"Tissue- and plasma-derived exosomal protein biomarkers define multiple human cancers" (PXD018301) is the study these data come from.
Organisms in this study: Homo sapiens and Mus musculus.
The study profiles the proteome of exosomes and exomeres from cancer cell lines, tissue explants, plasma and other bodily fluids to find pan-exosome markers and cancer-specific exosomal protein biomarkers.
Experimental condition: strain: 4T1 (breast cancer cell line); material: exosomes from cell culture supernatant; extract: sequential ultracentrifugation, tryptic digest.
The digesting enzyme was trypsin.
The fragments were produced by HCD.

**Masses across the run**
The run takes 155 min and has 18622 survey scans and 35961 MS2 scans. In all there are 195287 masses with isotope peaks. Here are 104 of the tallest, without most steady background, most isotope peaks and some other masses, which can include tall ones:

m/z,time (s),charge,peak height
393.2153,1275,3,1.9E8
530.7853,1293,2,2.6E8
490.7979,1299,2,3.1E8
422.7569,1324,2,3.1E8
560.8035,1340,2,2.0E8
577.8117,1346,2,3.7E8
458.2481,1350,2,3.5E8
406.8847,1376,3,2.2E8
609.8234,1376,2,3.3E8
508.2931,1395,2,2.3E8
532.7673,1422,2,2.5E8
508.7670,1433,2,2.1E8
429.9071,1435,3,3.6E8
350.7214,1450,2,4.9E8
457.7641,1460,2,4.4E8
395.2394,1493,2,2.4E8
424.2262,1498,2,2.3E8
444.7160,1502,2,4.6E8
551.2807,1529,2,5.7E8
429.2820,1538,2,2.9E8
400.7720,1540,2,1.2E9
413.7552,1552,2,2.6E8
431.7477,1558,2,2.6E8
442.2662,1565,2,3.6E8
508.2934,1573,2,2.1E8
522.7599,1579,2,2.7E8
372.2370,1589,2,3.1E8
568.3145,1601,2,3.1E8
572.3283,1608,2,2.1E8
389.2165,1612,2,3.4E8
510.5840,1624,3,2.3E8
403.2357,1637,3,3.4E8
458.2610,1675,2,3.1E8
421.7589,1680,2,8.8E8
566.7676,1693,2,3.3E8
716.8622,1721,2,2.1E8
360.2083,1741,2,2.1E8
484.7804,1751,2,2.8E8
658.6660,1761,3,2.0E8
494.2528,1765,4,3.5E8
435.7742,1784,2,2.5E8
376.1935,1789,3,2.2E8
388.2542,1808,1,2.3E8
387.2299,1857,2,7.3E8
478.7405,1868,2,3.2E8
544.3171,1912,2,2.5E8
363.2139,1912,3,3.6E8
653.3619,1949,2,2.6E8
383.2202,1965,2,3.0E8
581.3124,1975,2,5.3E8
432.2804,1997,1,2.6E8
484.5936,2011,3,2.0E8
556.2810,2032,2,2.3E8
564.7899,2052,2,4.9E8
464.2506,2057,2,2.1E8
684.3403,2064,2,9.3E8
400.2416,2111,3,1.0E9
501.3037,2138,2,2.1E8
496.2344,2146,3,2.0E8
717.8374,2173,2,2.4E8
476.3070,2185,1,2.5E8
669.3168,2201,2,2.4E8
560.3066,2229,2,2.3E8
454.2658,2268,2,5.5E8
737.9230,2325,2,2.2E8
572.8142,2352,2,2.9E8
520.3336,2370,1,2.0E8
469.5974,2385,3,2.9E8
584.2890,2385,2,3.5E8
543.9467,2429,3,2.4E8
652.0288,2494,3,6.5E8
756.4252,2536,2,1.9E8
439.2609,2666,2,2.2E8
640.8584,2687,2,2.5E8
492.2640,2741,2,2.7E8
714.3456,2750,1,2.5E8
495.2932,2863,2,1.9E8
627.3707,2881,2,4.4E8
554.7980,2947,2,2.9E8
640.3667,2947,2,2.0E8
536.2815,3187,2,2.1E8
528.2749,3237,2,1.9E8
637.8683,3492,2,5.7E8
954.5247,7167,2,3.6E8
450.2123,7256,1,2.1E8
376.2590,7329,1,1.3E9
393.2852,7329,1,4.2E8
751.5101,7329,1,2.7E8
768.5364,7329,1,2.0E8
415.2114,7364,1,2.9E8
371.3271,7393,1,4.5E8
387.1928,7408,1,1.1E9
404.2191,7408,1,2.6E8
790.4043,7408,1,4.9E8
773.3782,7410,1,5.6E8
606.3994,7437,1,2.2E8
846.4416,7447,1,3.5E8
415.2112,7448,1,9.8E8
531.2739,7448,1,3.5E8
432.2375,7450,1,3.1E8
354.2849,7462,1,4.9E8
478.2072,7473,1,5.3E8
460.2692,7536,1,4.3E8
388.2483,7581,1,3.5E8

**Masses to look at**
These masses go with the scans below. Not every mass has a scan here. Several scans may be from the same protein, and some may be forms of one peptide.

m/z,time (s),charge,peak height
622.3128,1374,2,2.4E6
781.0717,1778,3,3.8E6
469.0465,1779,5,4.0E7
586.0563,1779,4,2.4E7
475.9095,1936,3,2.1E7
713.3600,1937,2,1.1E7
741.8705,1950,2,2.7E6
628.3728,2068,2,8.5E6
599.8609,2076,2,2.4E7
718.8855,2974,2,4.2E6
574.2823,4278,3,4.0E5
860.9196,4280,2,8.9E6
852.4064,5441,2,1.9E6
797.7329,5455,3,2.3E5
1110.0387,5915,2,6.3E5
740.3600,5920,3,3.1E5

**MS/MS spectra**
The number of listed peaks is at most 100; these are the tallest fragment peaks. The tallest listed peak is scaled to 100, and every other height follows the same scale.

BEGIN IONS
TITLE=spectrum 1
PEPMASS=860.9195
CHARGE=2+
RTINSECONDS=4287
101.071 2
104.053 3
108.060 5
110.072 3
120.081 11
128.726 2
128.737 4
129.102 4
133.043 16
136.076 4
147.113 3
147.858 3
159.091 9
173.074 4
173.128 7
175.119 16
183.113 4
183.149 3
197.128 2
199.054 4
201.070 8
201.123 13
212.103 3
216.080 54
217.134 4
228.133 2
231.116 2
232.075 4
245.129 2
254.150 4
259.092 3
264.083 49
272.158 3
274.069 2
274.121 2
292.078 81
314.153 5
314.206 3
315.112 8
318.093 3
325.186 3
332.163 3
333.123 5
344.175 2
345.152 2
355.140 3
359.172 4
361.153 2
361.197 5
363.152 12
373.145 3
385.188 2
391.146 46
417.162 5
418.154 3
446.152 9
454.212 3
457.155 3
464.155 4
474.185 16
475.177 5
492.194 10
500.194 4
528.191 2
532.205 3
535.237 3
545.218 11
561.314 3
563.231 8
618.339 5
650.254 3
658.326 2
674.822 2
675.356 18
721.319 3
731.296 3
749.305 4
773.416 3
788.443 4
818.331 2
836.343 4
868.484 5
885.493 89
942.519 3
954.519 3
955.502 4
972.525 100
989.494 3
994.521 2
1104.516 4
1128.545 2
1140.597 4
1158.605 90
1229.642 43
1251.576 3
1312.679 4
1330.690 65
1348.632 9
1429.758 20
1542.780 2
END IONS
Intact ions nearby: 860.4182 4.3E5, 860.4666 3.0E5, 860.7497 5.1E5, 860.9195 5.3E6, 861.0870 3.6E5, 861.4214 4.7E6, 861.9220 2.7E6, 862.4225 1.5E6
Peak assignments: 175.12 = y1 +R, 361.20 = y2 +W, 561.31 = y4 +SL, 618.34 = y5 +G, 675.36 = y6 +G, 788.44 = y7 +I, 885.49 = y8 +P, 972.53 = y9 +S, 1158.61 = y10 +W, 1229.64 = y11 +A, 1330.69 = y12 +T, 1429.76 = y13 +V, 292.08 = b2 +C(+57.02)M, 391.15 = b3 +V, 492.19 = b4 +T, 563.23 = b5 +A, 749.31 = b6 +W, 836.34 = b7 +S, 344.18 = y2-NH3, 658.33 = y6-NH3, 954.52 = y9-H2O, 955.50 = y9-NH3, 1140.60 = y10-H2O, 1312.68 = y12-H2O, 1542.78 = y14-H2O, 274.07 = b2-H2O, 474.19 = b4-H2O, 545.22 = b5-H2O, 731.30 = b6-H2O, 818.33 = b7-H2O, 133.04 = a1, 264.08 = a2, 363.15 = a3, 535.24 = a5, 721.32 = a6, 173.13 = int VT-CO, 183.11 = int VT-H2O, 201.12 = int VT, 228.13 = int IGG, 231.12 = int MV, 254.15 = int VTA-H2O, 272.16 = int VTA, 274.12 = int WS, 314.15 = int MVT-H2O, 325.19 = int PIGG, 332.16 = int MVT, 359.17 = int TAW, 104.05 = imm. M, 159.09 = imm. W
What it could be: {"C(+57.02)MVTAWSPIGGSLWR": "confident, 99%"}

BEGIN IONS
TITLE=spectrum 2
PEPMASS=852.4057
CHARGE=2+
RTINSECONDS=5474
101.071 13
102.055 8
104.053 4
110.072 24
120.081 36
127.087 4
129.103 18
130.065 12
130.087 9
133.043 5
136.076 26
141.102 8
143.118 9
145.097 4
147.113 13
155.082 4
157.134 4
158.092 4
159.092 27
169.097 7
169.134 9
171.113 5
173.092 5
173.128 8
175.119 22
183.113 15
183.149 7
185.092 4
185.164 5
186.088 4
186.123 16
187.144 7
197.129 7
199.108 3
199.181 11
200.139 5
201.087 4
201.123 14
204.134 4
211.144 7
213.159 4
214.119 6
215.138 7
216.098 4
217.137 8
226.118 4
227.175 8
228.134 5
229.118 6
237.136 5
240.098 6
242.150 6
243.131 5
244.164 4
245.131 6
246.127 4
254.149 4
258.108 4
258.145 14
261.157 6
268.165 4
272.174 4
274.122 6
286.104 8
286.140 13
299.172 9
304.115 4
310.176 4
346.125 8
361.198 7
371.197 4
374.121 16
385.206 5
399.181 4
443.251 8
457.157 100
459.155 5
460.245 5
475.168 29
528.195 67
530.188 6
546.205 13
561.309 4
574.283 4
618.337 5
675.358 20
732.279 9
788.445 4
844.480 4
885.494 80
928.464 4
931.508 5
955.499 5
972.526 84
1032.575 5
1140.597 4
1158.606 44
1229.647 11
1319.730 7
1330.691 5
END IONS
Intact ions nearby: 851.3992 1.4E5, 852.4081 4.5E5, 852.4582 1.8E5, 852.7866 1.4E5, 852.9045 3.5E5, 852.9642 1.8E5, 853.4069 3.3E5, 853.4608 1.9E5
Compared with scan 1, the neutral mass is about 17.03 Da lighter. Shared peaks include that scan's y5, y6, y7, y8, y9, y10, y11 and y12. Moved by the same mass: that scan's b3 to 374.12, b4 to 475.17, b5 to 546.21, b6 to 732.28.
Peak assignments: 175.12 = y1 +R, 361.20 = y2 +W, 561.31 = y4 +SL, 618.34 = y5 +G, 675.36 = y6 +G, 788.45 = y7 +I, 885.49 = y8 +P, 443.25 = y8++, 972.53 = y9 +S, 1158.61 = y10 +W, 1229.65 = y11 +A, 1330.69 = y12 +T, 374.12 = b3 +C(+39.99)MV, 475.17 = b4 +T, 546.21 = b5 +A, 732.28 = b6 +W, 158.09 = y1-NH3, 955.50 = y9-NH3, 1140.60 = y10-H2O, 457.16 = b4-H2O, 528.20 = b5-H2O, 346.13 = a3, 143.12 = int IG-CO, 145.10 = int TA-CO, 155.08 = int TA-H2O, 171.11 = int IG, 173.09 = int TA, 173.13 = int VT-CO, 183.11 = int VT-H2O, 183.15 = int PI-CO, 185.09 = int SP, 201.12 = int VT, 211.14 = int PI, 228.13 = int IGG, 258.15 = int GSL, 268.17 = int PIG, 104.05 = imm. M, 159.09 = imm. W
What it could be: {"C(+39.99)MVTAWSPIGGSLWR": "leaning, 75%", "another sequence or form": "doubtful, 25%"}

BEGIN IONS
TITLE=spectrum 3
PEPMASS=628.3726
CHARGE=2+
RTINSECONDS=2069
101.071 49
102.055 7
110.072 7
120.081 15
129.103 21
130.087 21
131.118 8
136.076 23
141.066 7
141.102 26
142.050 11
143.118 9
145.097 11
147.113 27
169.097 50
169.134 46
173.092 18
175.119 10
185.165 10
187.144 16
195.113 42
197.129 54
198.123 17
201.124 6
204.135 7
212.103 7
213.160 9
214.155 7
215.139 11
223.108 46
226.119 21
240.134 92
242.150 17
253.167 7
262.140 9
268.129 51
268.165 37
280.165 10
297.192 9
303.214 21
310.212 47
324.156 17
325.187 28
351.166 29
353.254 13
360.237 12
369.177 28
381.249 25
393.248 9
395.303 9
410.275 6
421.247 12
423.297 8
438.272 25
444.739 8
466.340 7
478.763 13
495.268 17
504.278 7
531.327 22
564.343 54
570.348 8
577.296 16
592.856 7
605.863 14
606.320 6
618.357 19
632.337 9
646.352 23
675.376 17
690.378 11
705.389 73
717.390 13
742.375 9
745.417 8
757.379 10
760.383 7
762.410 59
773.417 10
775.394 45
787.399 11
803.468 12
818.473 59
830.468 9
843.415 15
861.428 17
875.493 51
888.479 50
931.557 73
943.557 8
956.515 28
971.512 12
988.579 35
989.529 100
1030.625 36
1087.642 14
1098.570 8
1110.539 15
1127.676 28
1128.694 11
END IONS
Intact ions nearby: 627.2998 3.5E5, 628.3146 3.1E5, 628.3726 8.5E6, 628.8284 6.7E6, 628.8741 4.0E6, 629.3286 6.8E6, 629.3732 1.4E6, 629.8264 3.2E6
Peak assignments: -
What it could be: unidentified

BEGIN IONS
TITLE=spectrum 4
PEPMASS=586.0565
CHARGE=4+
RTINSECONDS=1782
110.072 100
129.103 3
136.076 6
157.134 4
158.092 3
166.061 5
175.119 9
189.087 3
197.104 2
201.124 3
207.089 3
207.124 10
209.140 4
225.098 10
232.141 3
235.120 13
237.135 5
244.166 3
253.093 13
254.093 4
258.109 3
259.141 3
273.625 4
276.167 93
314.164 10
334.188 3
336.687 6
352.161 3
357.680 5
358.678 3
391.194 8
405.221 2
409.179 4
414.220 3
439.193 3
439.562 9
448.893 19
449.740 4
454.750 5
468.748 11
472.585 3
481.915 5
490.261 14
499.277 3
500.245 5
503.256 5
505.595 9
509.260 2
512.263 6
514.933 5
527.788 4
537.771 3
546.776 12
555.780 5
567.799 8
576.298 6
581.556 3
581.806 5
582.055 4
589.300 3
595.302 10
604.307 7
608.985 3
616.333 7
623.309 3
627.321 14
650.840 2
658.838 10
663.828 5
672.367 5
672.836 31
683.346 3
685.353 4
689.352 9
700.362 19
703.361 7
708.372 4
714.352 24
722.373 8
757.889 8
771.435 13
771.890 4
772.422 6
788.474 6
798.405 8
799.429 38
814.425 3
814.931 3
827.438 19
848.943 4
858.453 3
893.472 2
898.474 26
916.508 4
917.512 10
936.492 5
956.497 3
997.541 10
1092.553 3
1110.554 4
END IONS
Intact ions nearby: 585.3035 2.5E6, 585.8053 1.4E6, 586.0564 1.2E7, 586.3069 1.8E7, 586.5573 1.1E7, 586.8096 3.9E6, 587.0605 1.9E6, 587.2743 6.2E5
Peak assignments: 175.12 = y1 +R, 276.17 = y2 +T, 391.19 = y3 +D, 490.26 = y4 +V, 627.32 = y5 +H, 314.16 = y5++, 714.35 = y6 +S, 357.68 = y6++, 827.44 = y7 +L, 414.22 = y7++, 898.47 = y8 +A, 449.74 = y8++, 997.54 = y9 +V, 499.28 = y9++, 567.80 = y10++ +H, 616.33 = y11++ +P, 703.36 = y13++ +SS, 771.89 = y14++ +H, 514.93 = y14+++, 500.25 = b4, 700.36 = b6 +SL, 799.43 = b7 +V, 936.49 = b8 +H, 468.75 = b8++, 512.26 = b9++ +S, 1110.55 = b10 +S, 555.78 = b10++, 604.31 = b11++ +P, 672.84 = b12++ +H, 448.89 = b12+++, 722.37 = b13++ +V, 481.92 = b13+++, 757.89 = b14++ +A, 505.60 = b14+++, 814.43 = b15++ +L, 689.35 = b19+++, 158.09 = y1-NH3, 259.14 = y2-NH3, 405.22 = y7-H2O++, 650.84 = y12-H2O++, 503.26 = b9-H2O++, 546.78 = b10-H2O++, 595.30 = b11-H2O++, 663.83 = b12-H2O++, 848.94 = b16-H2O++, 201.12 = a2, 672.37 = a6, 771.44 = a7, 581.56 = parent-H2O++++, 197.10 = int HS-CO, 207.09 = int HS-H2O, 207.12 = int PH-CO, 209.14 = int VH-CO, 225.10 = int HS, 235.12 = int PH, 237.14 = int VH, 334.19 = int PHV, 352.16 = int HVD, 439.19 = int SHVD, 110.07 = imm. H, 581.81 = parent-H2O++++ 13C, 582.06 = parent-H2O++++ 13C2, 814.93 = b15++ 13C
What it could be: {"LDRDSLVHSSPHVALSHVDTR": "confident, 99%"}

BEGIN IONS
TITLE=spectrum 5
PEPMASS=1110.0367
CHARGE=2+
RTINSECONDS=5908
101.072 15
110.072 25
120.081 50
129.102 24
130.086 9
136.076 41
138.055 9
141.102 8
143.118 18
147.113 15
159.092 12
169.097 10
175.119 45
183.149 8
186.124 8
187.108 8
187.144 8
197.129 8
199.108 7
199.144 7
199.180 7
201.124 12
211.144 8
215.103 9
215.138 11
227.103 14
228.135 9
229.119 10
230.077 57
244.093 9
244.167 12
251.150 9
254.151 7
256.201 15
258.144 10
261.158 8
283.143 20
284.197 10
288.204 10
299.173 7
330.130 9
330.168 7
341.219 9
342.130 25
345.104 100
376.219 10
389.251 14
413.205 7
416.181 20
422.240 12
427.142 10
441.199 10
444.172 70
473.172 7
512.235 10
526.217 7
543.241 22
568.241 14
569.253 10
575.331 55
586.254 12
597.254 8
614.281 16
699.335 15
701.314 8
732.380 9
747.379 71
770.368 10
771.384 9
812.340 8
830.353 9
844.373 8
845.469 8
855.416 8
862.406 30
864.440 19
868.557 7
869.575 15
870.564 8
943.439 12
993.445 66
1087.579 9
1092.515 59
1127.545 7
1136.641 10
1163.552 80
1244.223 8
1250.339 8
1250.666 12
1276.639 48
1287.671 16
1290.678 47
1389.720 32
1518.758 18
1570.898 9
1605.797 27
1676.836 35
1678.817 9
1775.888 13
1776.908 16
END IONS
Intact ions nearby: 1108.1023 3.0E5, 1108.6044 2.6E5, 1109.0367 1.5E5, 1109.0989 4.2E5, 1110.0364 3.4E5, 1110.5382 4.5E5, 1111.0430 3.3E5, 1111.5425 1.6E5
Peak assignments: 175.12 = y1 +R, 288.20 = y2 +L, 389.25 = y3 +T, 575.33 = y4 +W, 747.38 = y6 +GD, 862.41 = y7 +D, 993.45 = y8 +M, 1092.52 = y9 +V, 1163.55 = y10 +A, 1276.64 = y11 +L, 1389.72 = y12 +L, 1518.76 = y13 +E, 1605.80 = y14 +S, 1676.84 = y15 +A, 1775.89 = y16 +V, 230.08 = b2 +ND, 345.10 = b3 +D, 444.17 = b4 +V, 543.24 = b5 +V, 614.28 = b6 +A, 701.31 = b7 +S, 830.35 = b8 +E, 943.44 = b9 +L, 427.14 = b4-NH3, 526.22 = b5-NH3, 597.25 = b6-NH3, 812.34 = b8-H2O, 416.18 = a4, 187.11 = int DV-CO, 187.14 = int TL-CO, 197.13 = int TL-H2O, 199.14 = int VV, 215.10 = int DV, 215.14 = int TL, 258.14 = int VAS, 284.20 = int LAV, 330.13 = int DDV, 330.17 = int SEL, 159.09 = imm. W
What it could be: {"NDDVVASELLAVMDGDWTLR": "confident, 99%"}

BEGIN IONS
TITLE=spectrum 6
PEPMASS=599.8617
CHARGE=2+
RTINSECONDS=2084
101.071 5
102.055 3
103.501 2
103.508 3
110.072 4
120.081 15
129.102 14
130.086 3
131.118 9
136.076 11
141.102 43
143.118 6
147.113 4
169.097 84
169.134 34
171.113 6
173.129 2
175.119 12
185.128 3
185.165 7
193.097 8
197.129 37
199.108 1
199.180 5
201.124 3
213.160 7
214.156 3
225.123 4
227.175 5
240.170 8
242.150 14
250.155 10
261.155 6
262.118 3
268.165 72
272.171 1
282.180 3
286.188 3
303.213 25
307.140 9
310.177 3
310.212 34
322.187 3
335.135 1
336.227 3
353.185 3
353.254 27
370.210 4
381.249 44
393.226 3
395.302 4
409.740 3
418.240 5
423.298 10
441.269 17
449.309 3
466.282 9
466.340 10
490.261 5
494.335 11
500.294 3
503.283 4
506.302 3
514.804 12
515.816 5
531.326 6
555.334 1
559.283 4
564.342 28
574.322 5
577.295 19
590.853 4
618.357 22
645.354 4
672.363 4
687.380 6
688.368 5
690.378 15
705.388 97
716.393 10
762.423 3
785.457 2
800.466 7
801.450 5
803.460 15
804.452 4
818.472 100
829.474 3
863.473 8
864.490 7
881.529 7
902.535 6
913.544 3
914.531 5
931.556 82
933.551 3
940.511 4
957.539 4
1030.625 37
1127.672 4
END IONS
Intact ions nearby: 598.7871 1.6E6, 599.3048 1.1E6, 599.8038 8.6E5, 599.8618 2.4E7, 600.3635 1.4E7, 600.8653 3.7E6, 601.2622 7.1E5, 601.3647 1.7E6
Peak assignments: 147.11 = y1 +K, 303.21 = y2 +R, 418.24 = y3 +D, 531.33 = y4 +L, 618.36 = y5 +S, 705.39 = y6 +S, 818.47 = y7 +L, 409.74 = y7++, 931.56 = y8 +L, 466.28 = y8++, 1030.63 = y9 +V, 515.82 = y9++, 1127.67 = y10 +P, 564.34 = y10++, 169.10 = b2 +AP, 268.17 = b3 +V, 381.25 = b4 +L, 494.34 = b5 +L, 129.10 = y1-H2O, 130.09 = y1-NH3, 286.19 = y2-NH3, 687.38 = y6-H2O, 688.37 = y6-NH3, 800.47 = y7-H2O, 801.45 = y7-NH3, 913.54 = y8-H2O, 914.53 = y8-NH3, 555.33 = y10-H2O++, 250.16 = b3-H2O, 141.10 = a2, 240.17 = a3, 353.25 = a4, 466.34 = a5, 590.85 = parent-H2O++, 169.13 = int PV-CO, 173.13 = int LS-CO, 185.17 = int VL-CO, 197.13 = int PV, 199.18 = int LL-CO, 201.12 = int LS, 213.16 = int VL, 227.18 = int LL, 310.21 = int PVL, 423.30 = int PVLL
What it could be: {"APVLLSSLDRK": "confident, 99%"}

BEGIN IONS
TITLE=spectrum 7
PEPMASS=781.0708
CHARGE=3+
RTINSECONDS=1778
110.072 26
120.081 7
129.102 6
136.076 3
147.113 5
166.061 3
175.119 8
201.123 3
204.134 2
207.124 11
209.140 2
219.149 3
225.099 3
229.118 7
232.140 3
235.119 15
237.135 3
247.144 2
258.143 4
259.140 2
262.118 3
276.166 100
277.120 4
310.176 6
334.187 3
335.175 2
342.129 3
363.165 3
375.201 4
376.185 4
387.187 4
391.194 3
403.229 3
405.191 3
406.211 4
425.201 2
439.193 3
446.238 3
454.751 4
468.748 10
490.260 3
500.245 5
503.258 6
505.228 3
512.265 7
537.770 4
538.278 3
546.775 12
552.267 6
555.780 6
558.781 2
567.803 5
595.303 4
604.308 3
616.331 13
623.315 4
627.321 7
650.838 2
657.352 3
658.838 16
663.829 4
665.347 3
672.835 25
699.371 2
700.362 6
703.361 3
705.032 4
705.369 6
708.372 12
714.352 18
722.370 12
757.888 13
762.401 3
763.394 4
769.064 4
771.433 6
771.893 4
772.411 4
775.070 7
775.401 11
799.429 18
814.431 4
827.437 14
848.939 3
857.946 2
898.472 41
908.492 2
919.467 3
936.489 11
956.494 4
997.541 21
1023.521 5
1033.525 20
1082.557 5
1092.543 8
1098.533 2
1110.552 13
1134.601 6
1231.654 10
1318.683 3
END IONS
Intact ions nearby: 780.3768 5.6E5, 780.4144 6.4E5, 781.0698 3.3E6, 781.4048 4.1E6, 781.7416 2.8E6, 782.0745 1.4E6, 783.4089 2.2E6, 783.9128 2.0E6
The same neutral mass as scan 4, in a different charge state and at about the same time. Shared peaks include scan 4's y6, y7, y8, y9, y10++, y11++, y13++ and y14++.
Peak assignments: 175.12 = y1 +R, 276.17 = y2 +T, 391.19 = y3 +D, 490.26 = y4 +V, 627.32 = y5 +H, 714.35 = y6 +S, 827.44 = y7 +L, 898.47 = y8 +A, 997.54 = y9 +V, 1134.60 = y10 +H, 567.80 = y10++, 1231.65 = y11 +P, 616.33 = y11++, 1318.68 = y12 +S, 703.36 = y13++ +S, 771.89 = y14++ +H, 705.03 = y19+++, 229.12 = b2 +LD, 500.25 = b4 +RD, 700.36 = b6 +SL, 799.43 = b7 +V, 936.49 = b8 +H, 468.75 = b8++, 1023.52 = b9 +S, 512.27 = b9++, 1110.55 = b10 +S, 555.78 = b10++, 604.31 = b11++ +P, 672.84 = b12++ +H, 722.37 = b13++ +V, 757.89 = b14++ +A, 814.43 = b15++ +L, 857.95 = b16++ +S, 1033.53 = b19++ +HVD, 259.14 = y2-NH3, 650.84 = y12-H2O++, 919.47 = b8-NH3, 503.26 = b9-H2O++, 1092.54 = b10-H2O, 546.78 = b10-H2O++, 595.30 = b11-H2O++, 663.83 = b12-H2O++, 848.94 = b16-H2O++, 201.12 = a2, 771.43 = a7, 908.49 = a8, 1082.56 = a10, 775.07 = parent-H2O+++, 775.40 = parent-NH3+++, 207.12 = int PH-CO, 209.14 = int VH-CO, 225.10 = int HS, 235.12 = int PH, 237.14 = int VH, 334.19 = int PHV, 439.19 = int SHVD, 110.07 = imm. H, 705.37 = y19+++ 13C
What it could be: {"LDRDSLVHSSPHVALSHVDTR": "confident, 99%"}

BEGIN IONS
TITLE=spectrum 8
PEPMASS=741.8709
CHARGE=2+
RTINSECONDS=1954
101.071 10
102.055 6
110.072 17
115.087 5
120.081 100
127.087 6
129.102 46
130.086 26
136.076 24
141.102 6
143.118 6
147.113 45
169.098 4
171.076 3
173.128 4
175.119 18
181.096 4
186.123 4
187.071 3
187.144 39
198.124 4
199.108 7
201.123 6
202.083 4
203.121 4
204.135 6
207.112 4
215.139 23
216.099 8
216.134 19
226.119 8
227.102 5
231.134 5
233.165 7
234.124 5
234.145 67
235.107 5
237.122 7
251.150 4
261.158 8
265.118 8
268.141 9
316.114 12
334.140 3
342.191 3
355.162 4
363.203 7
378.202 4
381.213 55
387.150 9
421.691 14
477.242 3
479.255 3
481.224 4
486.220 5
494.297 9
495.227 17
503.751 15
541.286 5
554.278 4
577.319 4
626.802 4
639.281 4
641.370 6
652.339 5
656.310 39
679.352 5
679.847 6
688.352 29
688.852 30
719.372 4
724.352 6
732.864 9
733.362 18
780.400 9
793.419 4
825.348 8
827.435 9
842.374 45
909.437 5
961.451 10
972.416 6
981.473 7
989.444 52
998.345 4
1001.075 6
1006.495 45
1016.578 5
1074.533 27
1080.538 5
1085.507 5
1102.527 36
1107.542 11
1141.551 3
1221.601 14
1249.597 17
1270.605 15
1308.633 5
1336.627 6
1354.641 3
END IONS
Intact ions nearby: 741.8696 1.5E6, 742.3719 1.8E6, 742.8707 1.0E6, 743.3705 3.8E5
Peak assignments: 147.11 = y1 +K, 234.15 = y2 +S, 381.21 = y3 +F, 494.30 = y4 +I, 641.37 = y5 +F, 827.44 = y7 +GE, 1141.55 = y10 +AQD, 342.19 = b2 +(+57.02)-QR, 541.29 = b4 +AQ, 656.31 = b5 +D, 842.37 = b7 +GE, 421.69 = b7++, 989.44 = b8 +F, 495.23 = b8++, 1102.53 = b9 +I, 1249.60 = b10 +F, 1336.63 = b11 +S, 129.10 = y1-H2O, 130.09 = y1-NH3, 216.13 = y2-H2O, 363.20 = y3-H2O, 639.28 = b5-NH3, 825.35 = b7-NH3, 972.42 = b8-NH3, 486.22 = b8-H2O++, 1085.51 = b9-NH3, 961.45 = a8, 1074.53 = a9, 1221.60 = a10, 1308.63 = a11, 732.86 = parent-H2O++, 733.36 = parent-NH3++, 187.07 = int GE, 207.11 = int FS-CO, 233.17 = int FI-CO, 235.11 = int FS, 261.16 = int FI, 334.14 = int GEF, 101.07 = imm. Q, 102.06 = imm. E, 120.08 = imm. F
What it could be: {"(+57.02)-QRAQDGEFIFSK": "tentative, 60%", "another sequence or form": "tentative, 40%"}

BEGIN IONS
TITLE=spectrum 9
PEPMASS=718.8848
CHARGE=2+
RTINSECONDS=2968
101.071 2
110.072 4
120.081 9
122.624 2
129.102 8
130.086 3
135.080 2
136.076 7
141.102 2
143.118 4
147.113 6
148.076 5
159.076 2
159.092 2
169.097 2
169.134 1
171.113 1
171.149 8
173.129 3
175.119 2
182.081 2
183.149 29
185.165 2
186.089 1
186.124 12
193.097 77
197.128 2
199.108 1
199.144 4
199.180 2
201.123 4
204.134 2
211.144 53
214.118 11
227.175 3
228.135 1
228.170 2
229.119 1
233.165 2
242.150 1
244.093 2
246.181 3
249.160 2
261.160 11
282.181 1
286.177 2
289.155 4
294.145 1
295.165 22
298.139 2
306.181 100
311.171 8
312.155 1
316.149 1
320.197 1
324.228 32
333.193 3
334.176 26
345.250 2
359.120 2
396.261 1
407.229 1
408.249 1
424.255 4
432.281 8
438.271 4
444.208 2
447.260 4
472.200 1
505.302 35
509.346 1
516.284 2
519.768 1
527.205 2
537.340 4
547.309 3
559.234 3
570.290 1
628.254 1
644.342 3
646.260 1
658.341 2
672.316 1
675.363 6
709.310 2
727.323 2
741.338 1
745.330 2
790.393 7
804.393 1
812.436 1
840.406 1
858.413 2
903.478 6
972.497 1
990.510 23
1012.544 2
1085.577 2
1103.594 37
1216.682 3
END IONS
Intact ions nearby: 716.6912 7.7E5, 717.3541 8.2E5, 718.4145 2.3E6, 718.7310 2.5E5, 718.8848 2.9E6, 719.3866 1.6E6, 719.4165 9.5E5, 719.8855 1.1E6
Peak assignments: 147.11 = y1 +K, 246.18 = y2 +V, 345.25 = y3 +V, 432.28 = y4 +S, 547.31 = y5 +D, 675.36 = y6 +Q, 790.39 = y7 +D, 903.48 = y8 +L, 990.51 = y9 +S, 1103.59 = y10 +I, 1216.68 = y11 +I, 334.18 = b2 +(+57.02)-YI, 447.26 = b3 +I, 129.10 = y1-H2O, 130.09 = y1-NH3, 228.17 = y2-H2O, 658.34 = y6-NH3, 972.50 = y9-H2O, 1085.58 = y10-H2O, 516.28 = b4-H2O, 193.10 = a1, 306.18 = a2, 171.15 = int VV-CO, 173.13 = int IS-CO, 199.14 = int VV, 199.18 = int II-CO, 201.12 = int IS, 227.18 = int II, 229.12 = int LD, 244.09 = int DQ, 286.18 = int SVV, 298.14 = int SLD-H2O, 316.15 = int SLD, 359.12 = int DQD, 444.21 = int SLDQ, 101.07 = imm. Q, 136.08 = imm. Y
What it could be: {"(+57.02)-YIISLDQDSVVK": "fairly confident, 85%", "another sequence or form": "doubtful, 15%"}

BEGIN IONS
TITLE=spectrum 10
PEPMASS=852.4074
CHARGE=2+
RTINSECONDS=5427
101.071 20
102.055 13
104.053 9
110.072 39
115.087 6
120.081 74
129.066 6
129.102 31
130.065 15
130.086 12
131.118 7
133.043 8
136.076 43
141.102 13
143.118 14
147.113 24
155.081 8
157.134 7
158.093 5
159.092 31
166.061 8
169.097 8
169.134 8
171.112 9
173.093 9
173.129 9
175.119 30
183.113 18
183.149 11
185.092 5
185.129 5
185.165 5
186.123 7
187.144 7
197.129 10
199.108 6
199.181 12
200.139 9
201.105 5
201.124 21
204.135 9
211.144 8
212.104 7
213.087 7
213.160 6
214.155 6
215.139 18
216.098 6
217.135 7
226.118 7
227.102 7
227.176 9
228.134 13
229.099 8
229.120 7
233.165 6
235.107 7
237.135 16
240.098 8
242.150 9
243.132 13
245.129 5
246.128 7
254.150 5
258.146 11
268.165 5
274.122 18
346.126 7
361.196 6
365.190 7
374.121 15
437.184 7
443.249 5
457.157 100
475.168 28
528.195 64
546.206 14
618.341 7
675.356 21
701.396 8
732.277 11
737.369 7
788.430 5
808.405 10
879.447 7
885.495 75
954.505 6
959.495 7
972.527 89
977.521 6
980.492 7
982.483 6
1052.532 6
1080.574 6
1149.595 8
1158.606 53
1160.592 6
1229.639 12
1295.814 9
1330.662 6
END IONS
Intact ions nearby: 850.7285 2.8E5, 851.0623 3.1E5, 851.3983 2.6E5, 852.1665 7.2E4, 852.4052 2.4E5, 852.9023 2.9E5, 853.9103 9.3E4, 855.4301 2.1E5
Against scan 1, the neutral mass is about 17.02 Da lighter. Recurring here: that scan's y1, y2, y5, y6, y8, y9, y10 and y11. Shifted by that mass: scan 1's b3 to 374.12, b4 to 475.17, b5 to 546.21, b6 to 732.28.
Peak assignments: 175.12 = y1 +R, 361.20 = y2 +W, 618.34 = y5 +GSL, 675.36 = y6 +G, 885.50 = y8 +PI, 443.25 = y8++, 972.53 = y9 +S, 1158.61 = y10 +W, 1229.64 = y11 +A, 374.12 = b3 +C(+39.99)MV, 475.17 = b4 +T, 546.21 = b5 +A, 732.28 = b6 +W, 158.09 = y1-NH3, 457.16 = b4-H2O, 528.20 = b5-H2O, 346.13 = a3, 143.12 = int IG-CO, 155.08 = int TA-H2O, 171.11 = int IG, 173.09 = int TA, 173.13 = int VT-CO, 183.11 = int VT-H2O, 183.15 = int PI-CO, 185.09 = int SP, 201.12 = int VT, 211.14 = int PI, 228.13 = int IGG, 258.15 = int GSL, 268.17 = int PIG, 104.05 = imm. M, 159.09 = imm. W
What it could be: {"C(+39.99)MVTAWSPIGGSLWR": "leaning, 70%", "another sequence or form": "doubtful, 30%"}

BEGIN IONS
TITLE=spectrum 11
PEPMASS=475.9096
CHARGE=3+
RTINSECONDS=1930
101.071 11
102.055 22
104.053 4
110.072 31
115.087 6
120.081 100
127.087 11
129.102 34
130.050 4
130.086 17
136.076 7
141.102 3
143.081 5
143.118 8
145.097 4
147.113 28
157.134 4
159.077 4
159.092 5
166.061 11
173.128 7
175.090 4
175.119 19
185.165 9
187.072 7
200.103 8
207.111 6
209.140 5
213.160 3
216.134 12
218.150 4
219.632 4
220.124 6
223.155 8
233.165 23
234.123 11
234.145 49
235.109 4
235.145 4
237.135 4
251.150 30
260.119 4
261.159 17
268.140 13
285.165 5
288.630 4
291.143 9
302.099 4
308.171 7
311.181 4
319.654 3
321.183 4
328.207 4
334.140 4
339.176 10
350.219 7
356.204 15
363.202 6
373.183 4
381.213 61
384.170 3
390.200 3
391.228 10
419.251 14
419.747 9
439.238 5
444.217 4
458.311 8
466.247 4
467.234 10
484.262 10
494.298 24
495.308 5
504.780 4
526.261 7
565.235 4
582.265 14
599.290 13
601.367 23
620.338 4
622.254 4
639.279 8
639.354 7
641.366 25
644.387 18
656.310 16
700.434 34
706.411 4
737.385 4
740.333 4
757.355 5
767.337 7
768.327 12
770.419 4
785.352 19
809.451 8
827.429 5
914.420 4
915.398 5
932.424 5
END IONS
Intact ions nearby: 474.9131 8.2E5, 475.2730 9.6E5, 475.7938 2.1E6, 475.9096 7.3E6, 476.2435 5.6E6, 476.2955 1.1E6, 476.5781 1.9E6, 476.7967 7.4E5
Peak assignments: 147.11 = y1 +K, 234.15 = y2 +S, 381.21 = y3 +F, 494.30 = y4 +I, 641.37 = y5 +F, 321.18 = y5++, 827.43 = y7 +GE, 285.17 = b2 +QR, 356.20 = b3 +A, 484.26 = b4 +Q, 599.29 = b5 +D, 656.31 = b6 +G, 785.35 = b7 +E, 932.42 = b8 +F, 129.10 = y1-H2O, 130.09 = y1-NH3, 216.13 = y2-H2O, 363.20 = y3-H2O, 268.14 = b2-NH3, 339.18 = b3-NH3, 466.25 = b4-H2O, 467.23 = b4-NH3, 234.12 = b4-NH3++, 582.27 = b5-NH3, 291.14 = b5-H2O++, 639.28 = b6-NH3, 319.65 = b6-H2O++, 767.34 = b7-H2O, 768.33 = b7-NH3, 384.17 = b7-H2O++, 915.40 = b8-NH3, 101.07 = a1, 328.21 = a3, 757.36 = a7, 159.08 = int GE-CO, 187.07 = int GE, 200.10 = int AQ, 207.11 = int FS-CO, 233.17 = int FI-CO, 235.11 = int FS, 261.16 = int FI, 302.10 = int DGE, 334.14 = int GEF, 390.20 = int EFI, 102.06 = imm. E, 120.08 = imm. F
What it could be: {"QRAQDGEFIFSK": "confident, 99%"}

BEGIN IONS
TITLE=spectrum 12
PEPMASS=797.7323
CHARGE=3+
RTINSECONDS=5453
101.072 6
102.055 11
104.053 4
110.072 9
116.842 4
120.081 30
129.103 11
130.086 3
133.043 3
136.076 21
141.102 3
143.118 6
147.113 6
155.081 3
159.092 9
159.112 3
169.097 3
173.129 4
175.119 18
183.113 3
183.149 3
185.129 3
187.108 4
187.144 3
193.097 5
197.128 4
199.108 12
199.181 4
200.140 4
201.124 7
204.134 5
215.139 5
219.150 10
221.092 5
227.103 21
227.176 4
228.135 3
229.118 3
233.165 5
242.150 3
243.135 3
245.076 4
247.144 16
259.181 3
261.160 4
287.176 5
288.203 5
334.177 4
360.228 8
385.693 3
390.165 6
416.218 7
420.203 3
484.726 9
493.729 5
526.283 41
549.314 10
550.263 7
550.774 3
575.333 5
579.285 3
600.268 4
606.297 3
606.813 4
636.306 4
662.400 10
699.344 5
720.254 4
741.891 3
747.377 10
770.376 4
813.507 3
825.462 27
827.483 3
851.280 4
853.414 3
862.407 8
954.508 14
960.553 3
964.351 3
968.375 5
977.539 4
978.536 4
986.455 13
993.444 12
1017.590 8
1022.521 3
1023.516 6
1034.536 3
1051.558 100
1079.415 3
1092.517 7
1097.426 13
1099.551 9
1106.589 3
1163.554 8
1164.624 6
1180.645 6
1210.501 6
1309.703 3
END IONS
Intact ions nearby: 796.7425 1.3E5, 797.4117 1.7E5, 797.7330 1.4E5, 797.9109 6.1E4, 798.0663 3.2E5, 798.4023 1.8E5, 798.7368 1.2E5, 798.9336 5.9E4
Relative to scan 5, the neutral mass is about 172.12 Da heavier. Shared peaks include scan 5's y1, y2, y4, y6 and y7.
Peak assignments: 175.12 = y1 +R, 288.20 = y2 +L, 575.33 = y4 +WT, 747.38 = y6 +GD, 862.41 = y7 +D, 600.27 = b5, 699.34 = b6 +V, 770.38 = b7 +A, 385.69 = b7++, 986.46 = b9 +SE, 493.73 = b9++, 1099.55 = b10 +L, 550.26 = b10++, 606.81 = b11++ +L, 420.20 = b8-H2O++, 484.73 = b9-H2O++, 993.44 = b18-NH3++, 102.06 = imm. E, 104.05 = imm. M, 159.09 = imm. W
What it could be: {"RNDDVVASELLAVM(+15.99)DGDWTLR": "fairly confident, 90%"}

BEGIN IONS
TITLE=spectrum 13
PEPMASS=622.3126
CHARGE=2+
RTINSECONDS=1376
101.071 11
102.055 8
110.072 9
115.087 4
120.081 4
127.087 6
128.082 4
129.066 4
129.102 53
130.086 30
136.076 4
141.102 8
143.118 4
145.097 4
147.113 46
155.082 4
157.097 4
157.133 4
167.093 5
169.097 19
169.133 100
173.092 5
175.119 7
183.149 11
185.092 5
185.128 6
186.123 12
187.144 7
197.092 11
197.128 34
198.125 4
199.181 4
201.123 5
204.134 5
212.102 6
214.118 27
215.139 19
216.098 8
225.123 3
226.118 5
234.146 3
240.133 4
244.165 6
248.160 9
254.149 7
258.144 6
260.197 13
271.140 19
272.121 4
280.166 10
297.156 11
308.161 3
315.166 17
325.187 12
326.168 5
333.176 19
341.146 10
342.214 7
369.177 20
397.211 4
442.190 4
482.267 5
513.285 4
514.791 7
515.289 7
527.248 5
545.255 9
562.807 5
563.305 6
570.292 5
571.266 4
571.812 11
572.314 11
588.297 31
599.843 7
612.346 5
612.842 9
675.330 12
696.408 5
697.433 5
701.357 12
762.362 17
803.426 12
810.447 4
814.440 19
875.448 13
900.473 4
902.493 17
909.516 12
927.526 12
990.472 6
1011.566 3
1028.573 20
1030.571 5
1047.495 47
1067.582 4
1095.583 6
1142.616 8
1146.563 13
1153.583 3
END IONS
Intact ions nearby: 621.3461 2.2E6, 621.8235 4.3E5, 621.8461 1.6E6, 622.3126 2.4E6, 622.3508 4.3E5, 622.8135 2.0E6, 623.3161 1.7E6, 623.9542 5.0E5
Peak assignments: 147.11 = y1 +K, 248.16 = y2 +T, 588.30 = y5 +PNE, 675.33 = y6 +S, 762.36 = y7 +S, 875.45 = y8 +L, 990.47 = y9 +D, 1047.50 = y10 +G, 1146.56 = y11 +V, 197.13 = b2 +PV, 254.15 = b3 +G, 369.18 = b4 +D, 129.10 = y1-H2O, 130.09 = y1-NH3, 570.29 = y5-H2O, 571.27 = y5-NH3, 169.13 = a2, 341.15 = int PNE, 442.19 = int PNET, 102.06 = imm. E
What it could be: {"PVGDLSSPNETK": "confident, 99%"}

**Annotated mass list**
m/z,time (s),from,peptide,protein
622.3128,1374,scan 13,PVGDLSSPNETK,Ptgfrn
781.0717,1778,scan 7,LDRDSLVHSSPHVALSHVDTR,Ptgfrn
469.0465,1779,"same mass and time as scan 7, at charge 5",LDRDSLVHSSPHVALSHVDTR,Ptgfrn
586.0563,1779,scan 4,LDRDSLVHSSPHVALSHVDTR,Ptgfrn
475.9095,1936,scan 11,QRAQDGEFIFSK,Ptgfrn
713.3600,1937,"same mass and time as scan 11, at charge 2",QRAQDGEFIFSK,Ptgfrn
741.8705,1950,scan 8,(+57.02)-QRAQDGEFIFSK (uncertain),"Ptgfrn, if the peptide is right"
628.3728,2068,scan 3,no label,-
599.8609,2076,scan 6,APVLLSSLDRK,Ptgfrn
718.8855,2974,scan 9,(+57.02)-YIISLDQDSVVK,Ptgfrn
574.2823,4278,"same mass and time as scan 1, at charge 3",C(+57.02)MVTAWSPIGGSLWR,Ptgfrn
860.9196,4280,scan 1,C(+57.02)MVTAWSPIGGSLWR,Ptgfrn
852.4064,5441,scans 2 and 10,C(+39.99)MVTAWSPIGGSLWR (uncertain),"Ptgfrn, if the peptide is right"
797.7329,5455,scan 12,RNDDVVASELLAVM(+15.99)DGDWTLR,Ptgfrn
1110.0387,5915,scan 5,NDDVVASELLAVMDGDWTLR,Ptgfrn
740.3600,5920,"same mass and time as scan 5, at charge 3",NDDVVASELLAVMDGDWTLR,Ptgfrn

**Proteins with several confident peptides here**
- Scans 1, 4, 5, 6, 7, 9, 11, 12 and 13: 8 peptides of Prostaglandin F2 receptor negative regulator (Ptgfrn, Q9WV91). These scans cover residues 334-354, 454-474, 481-492, 592-615, 655-669 and 742-752 of its 879 residues. Scans 2, 8 and 10 may belong here too.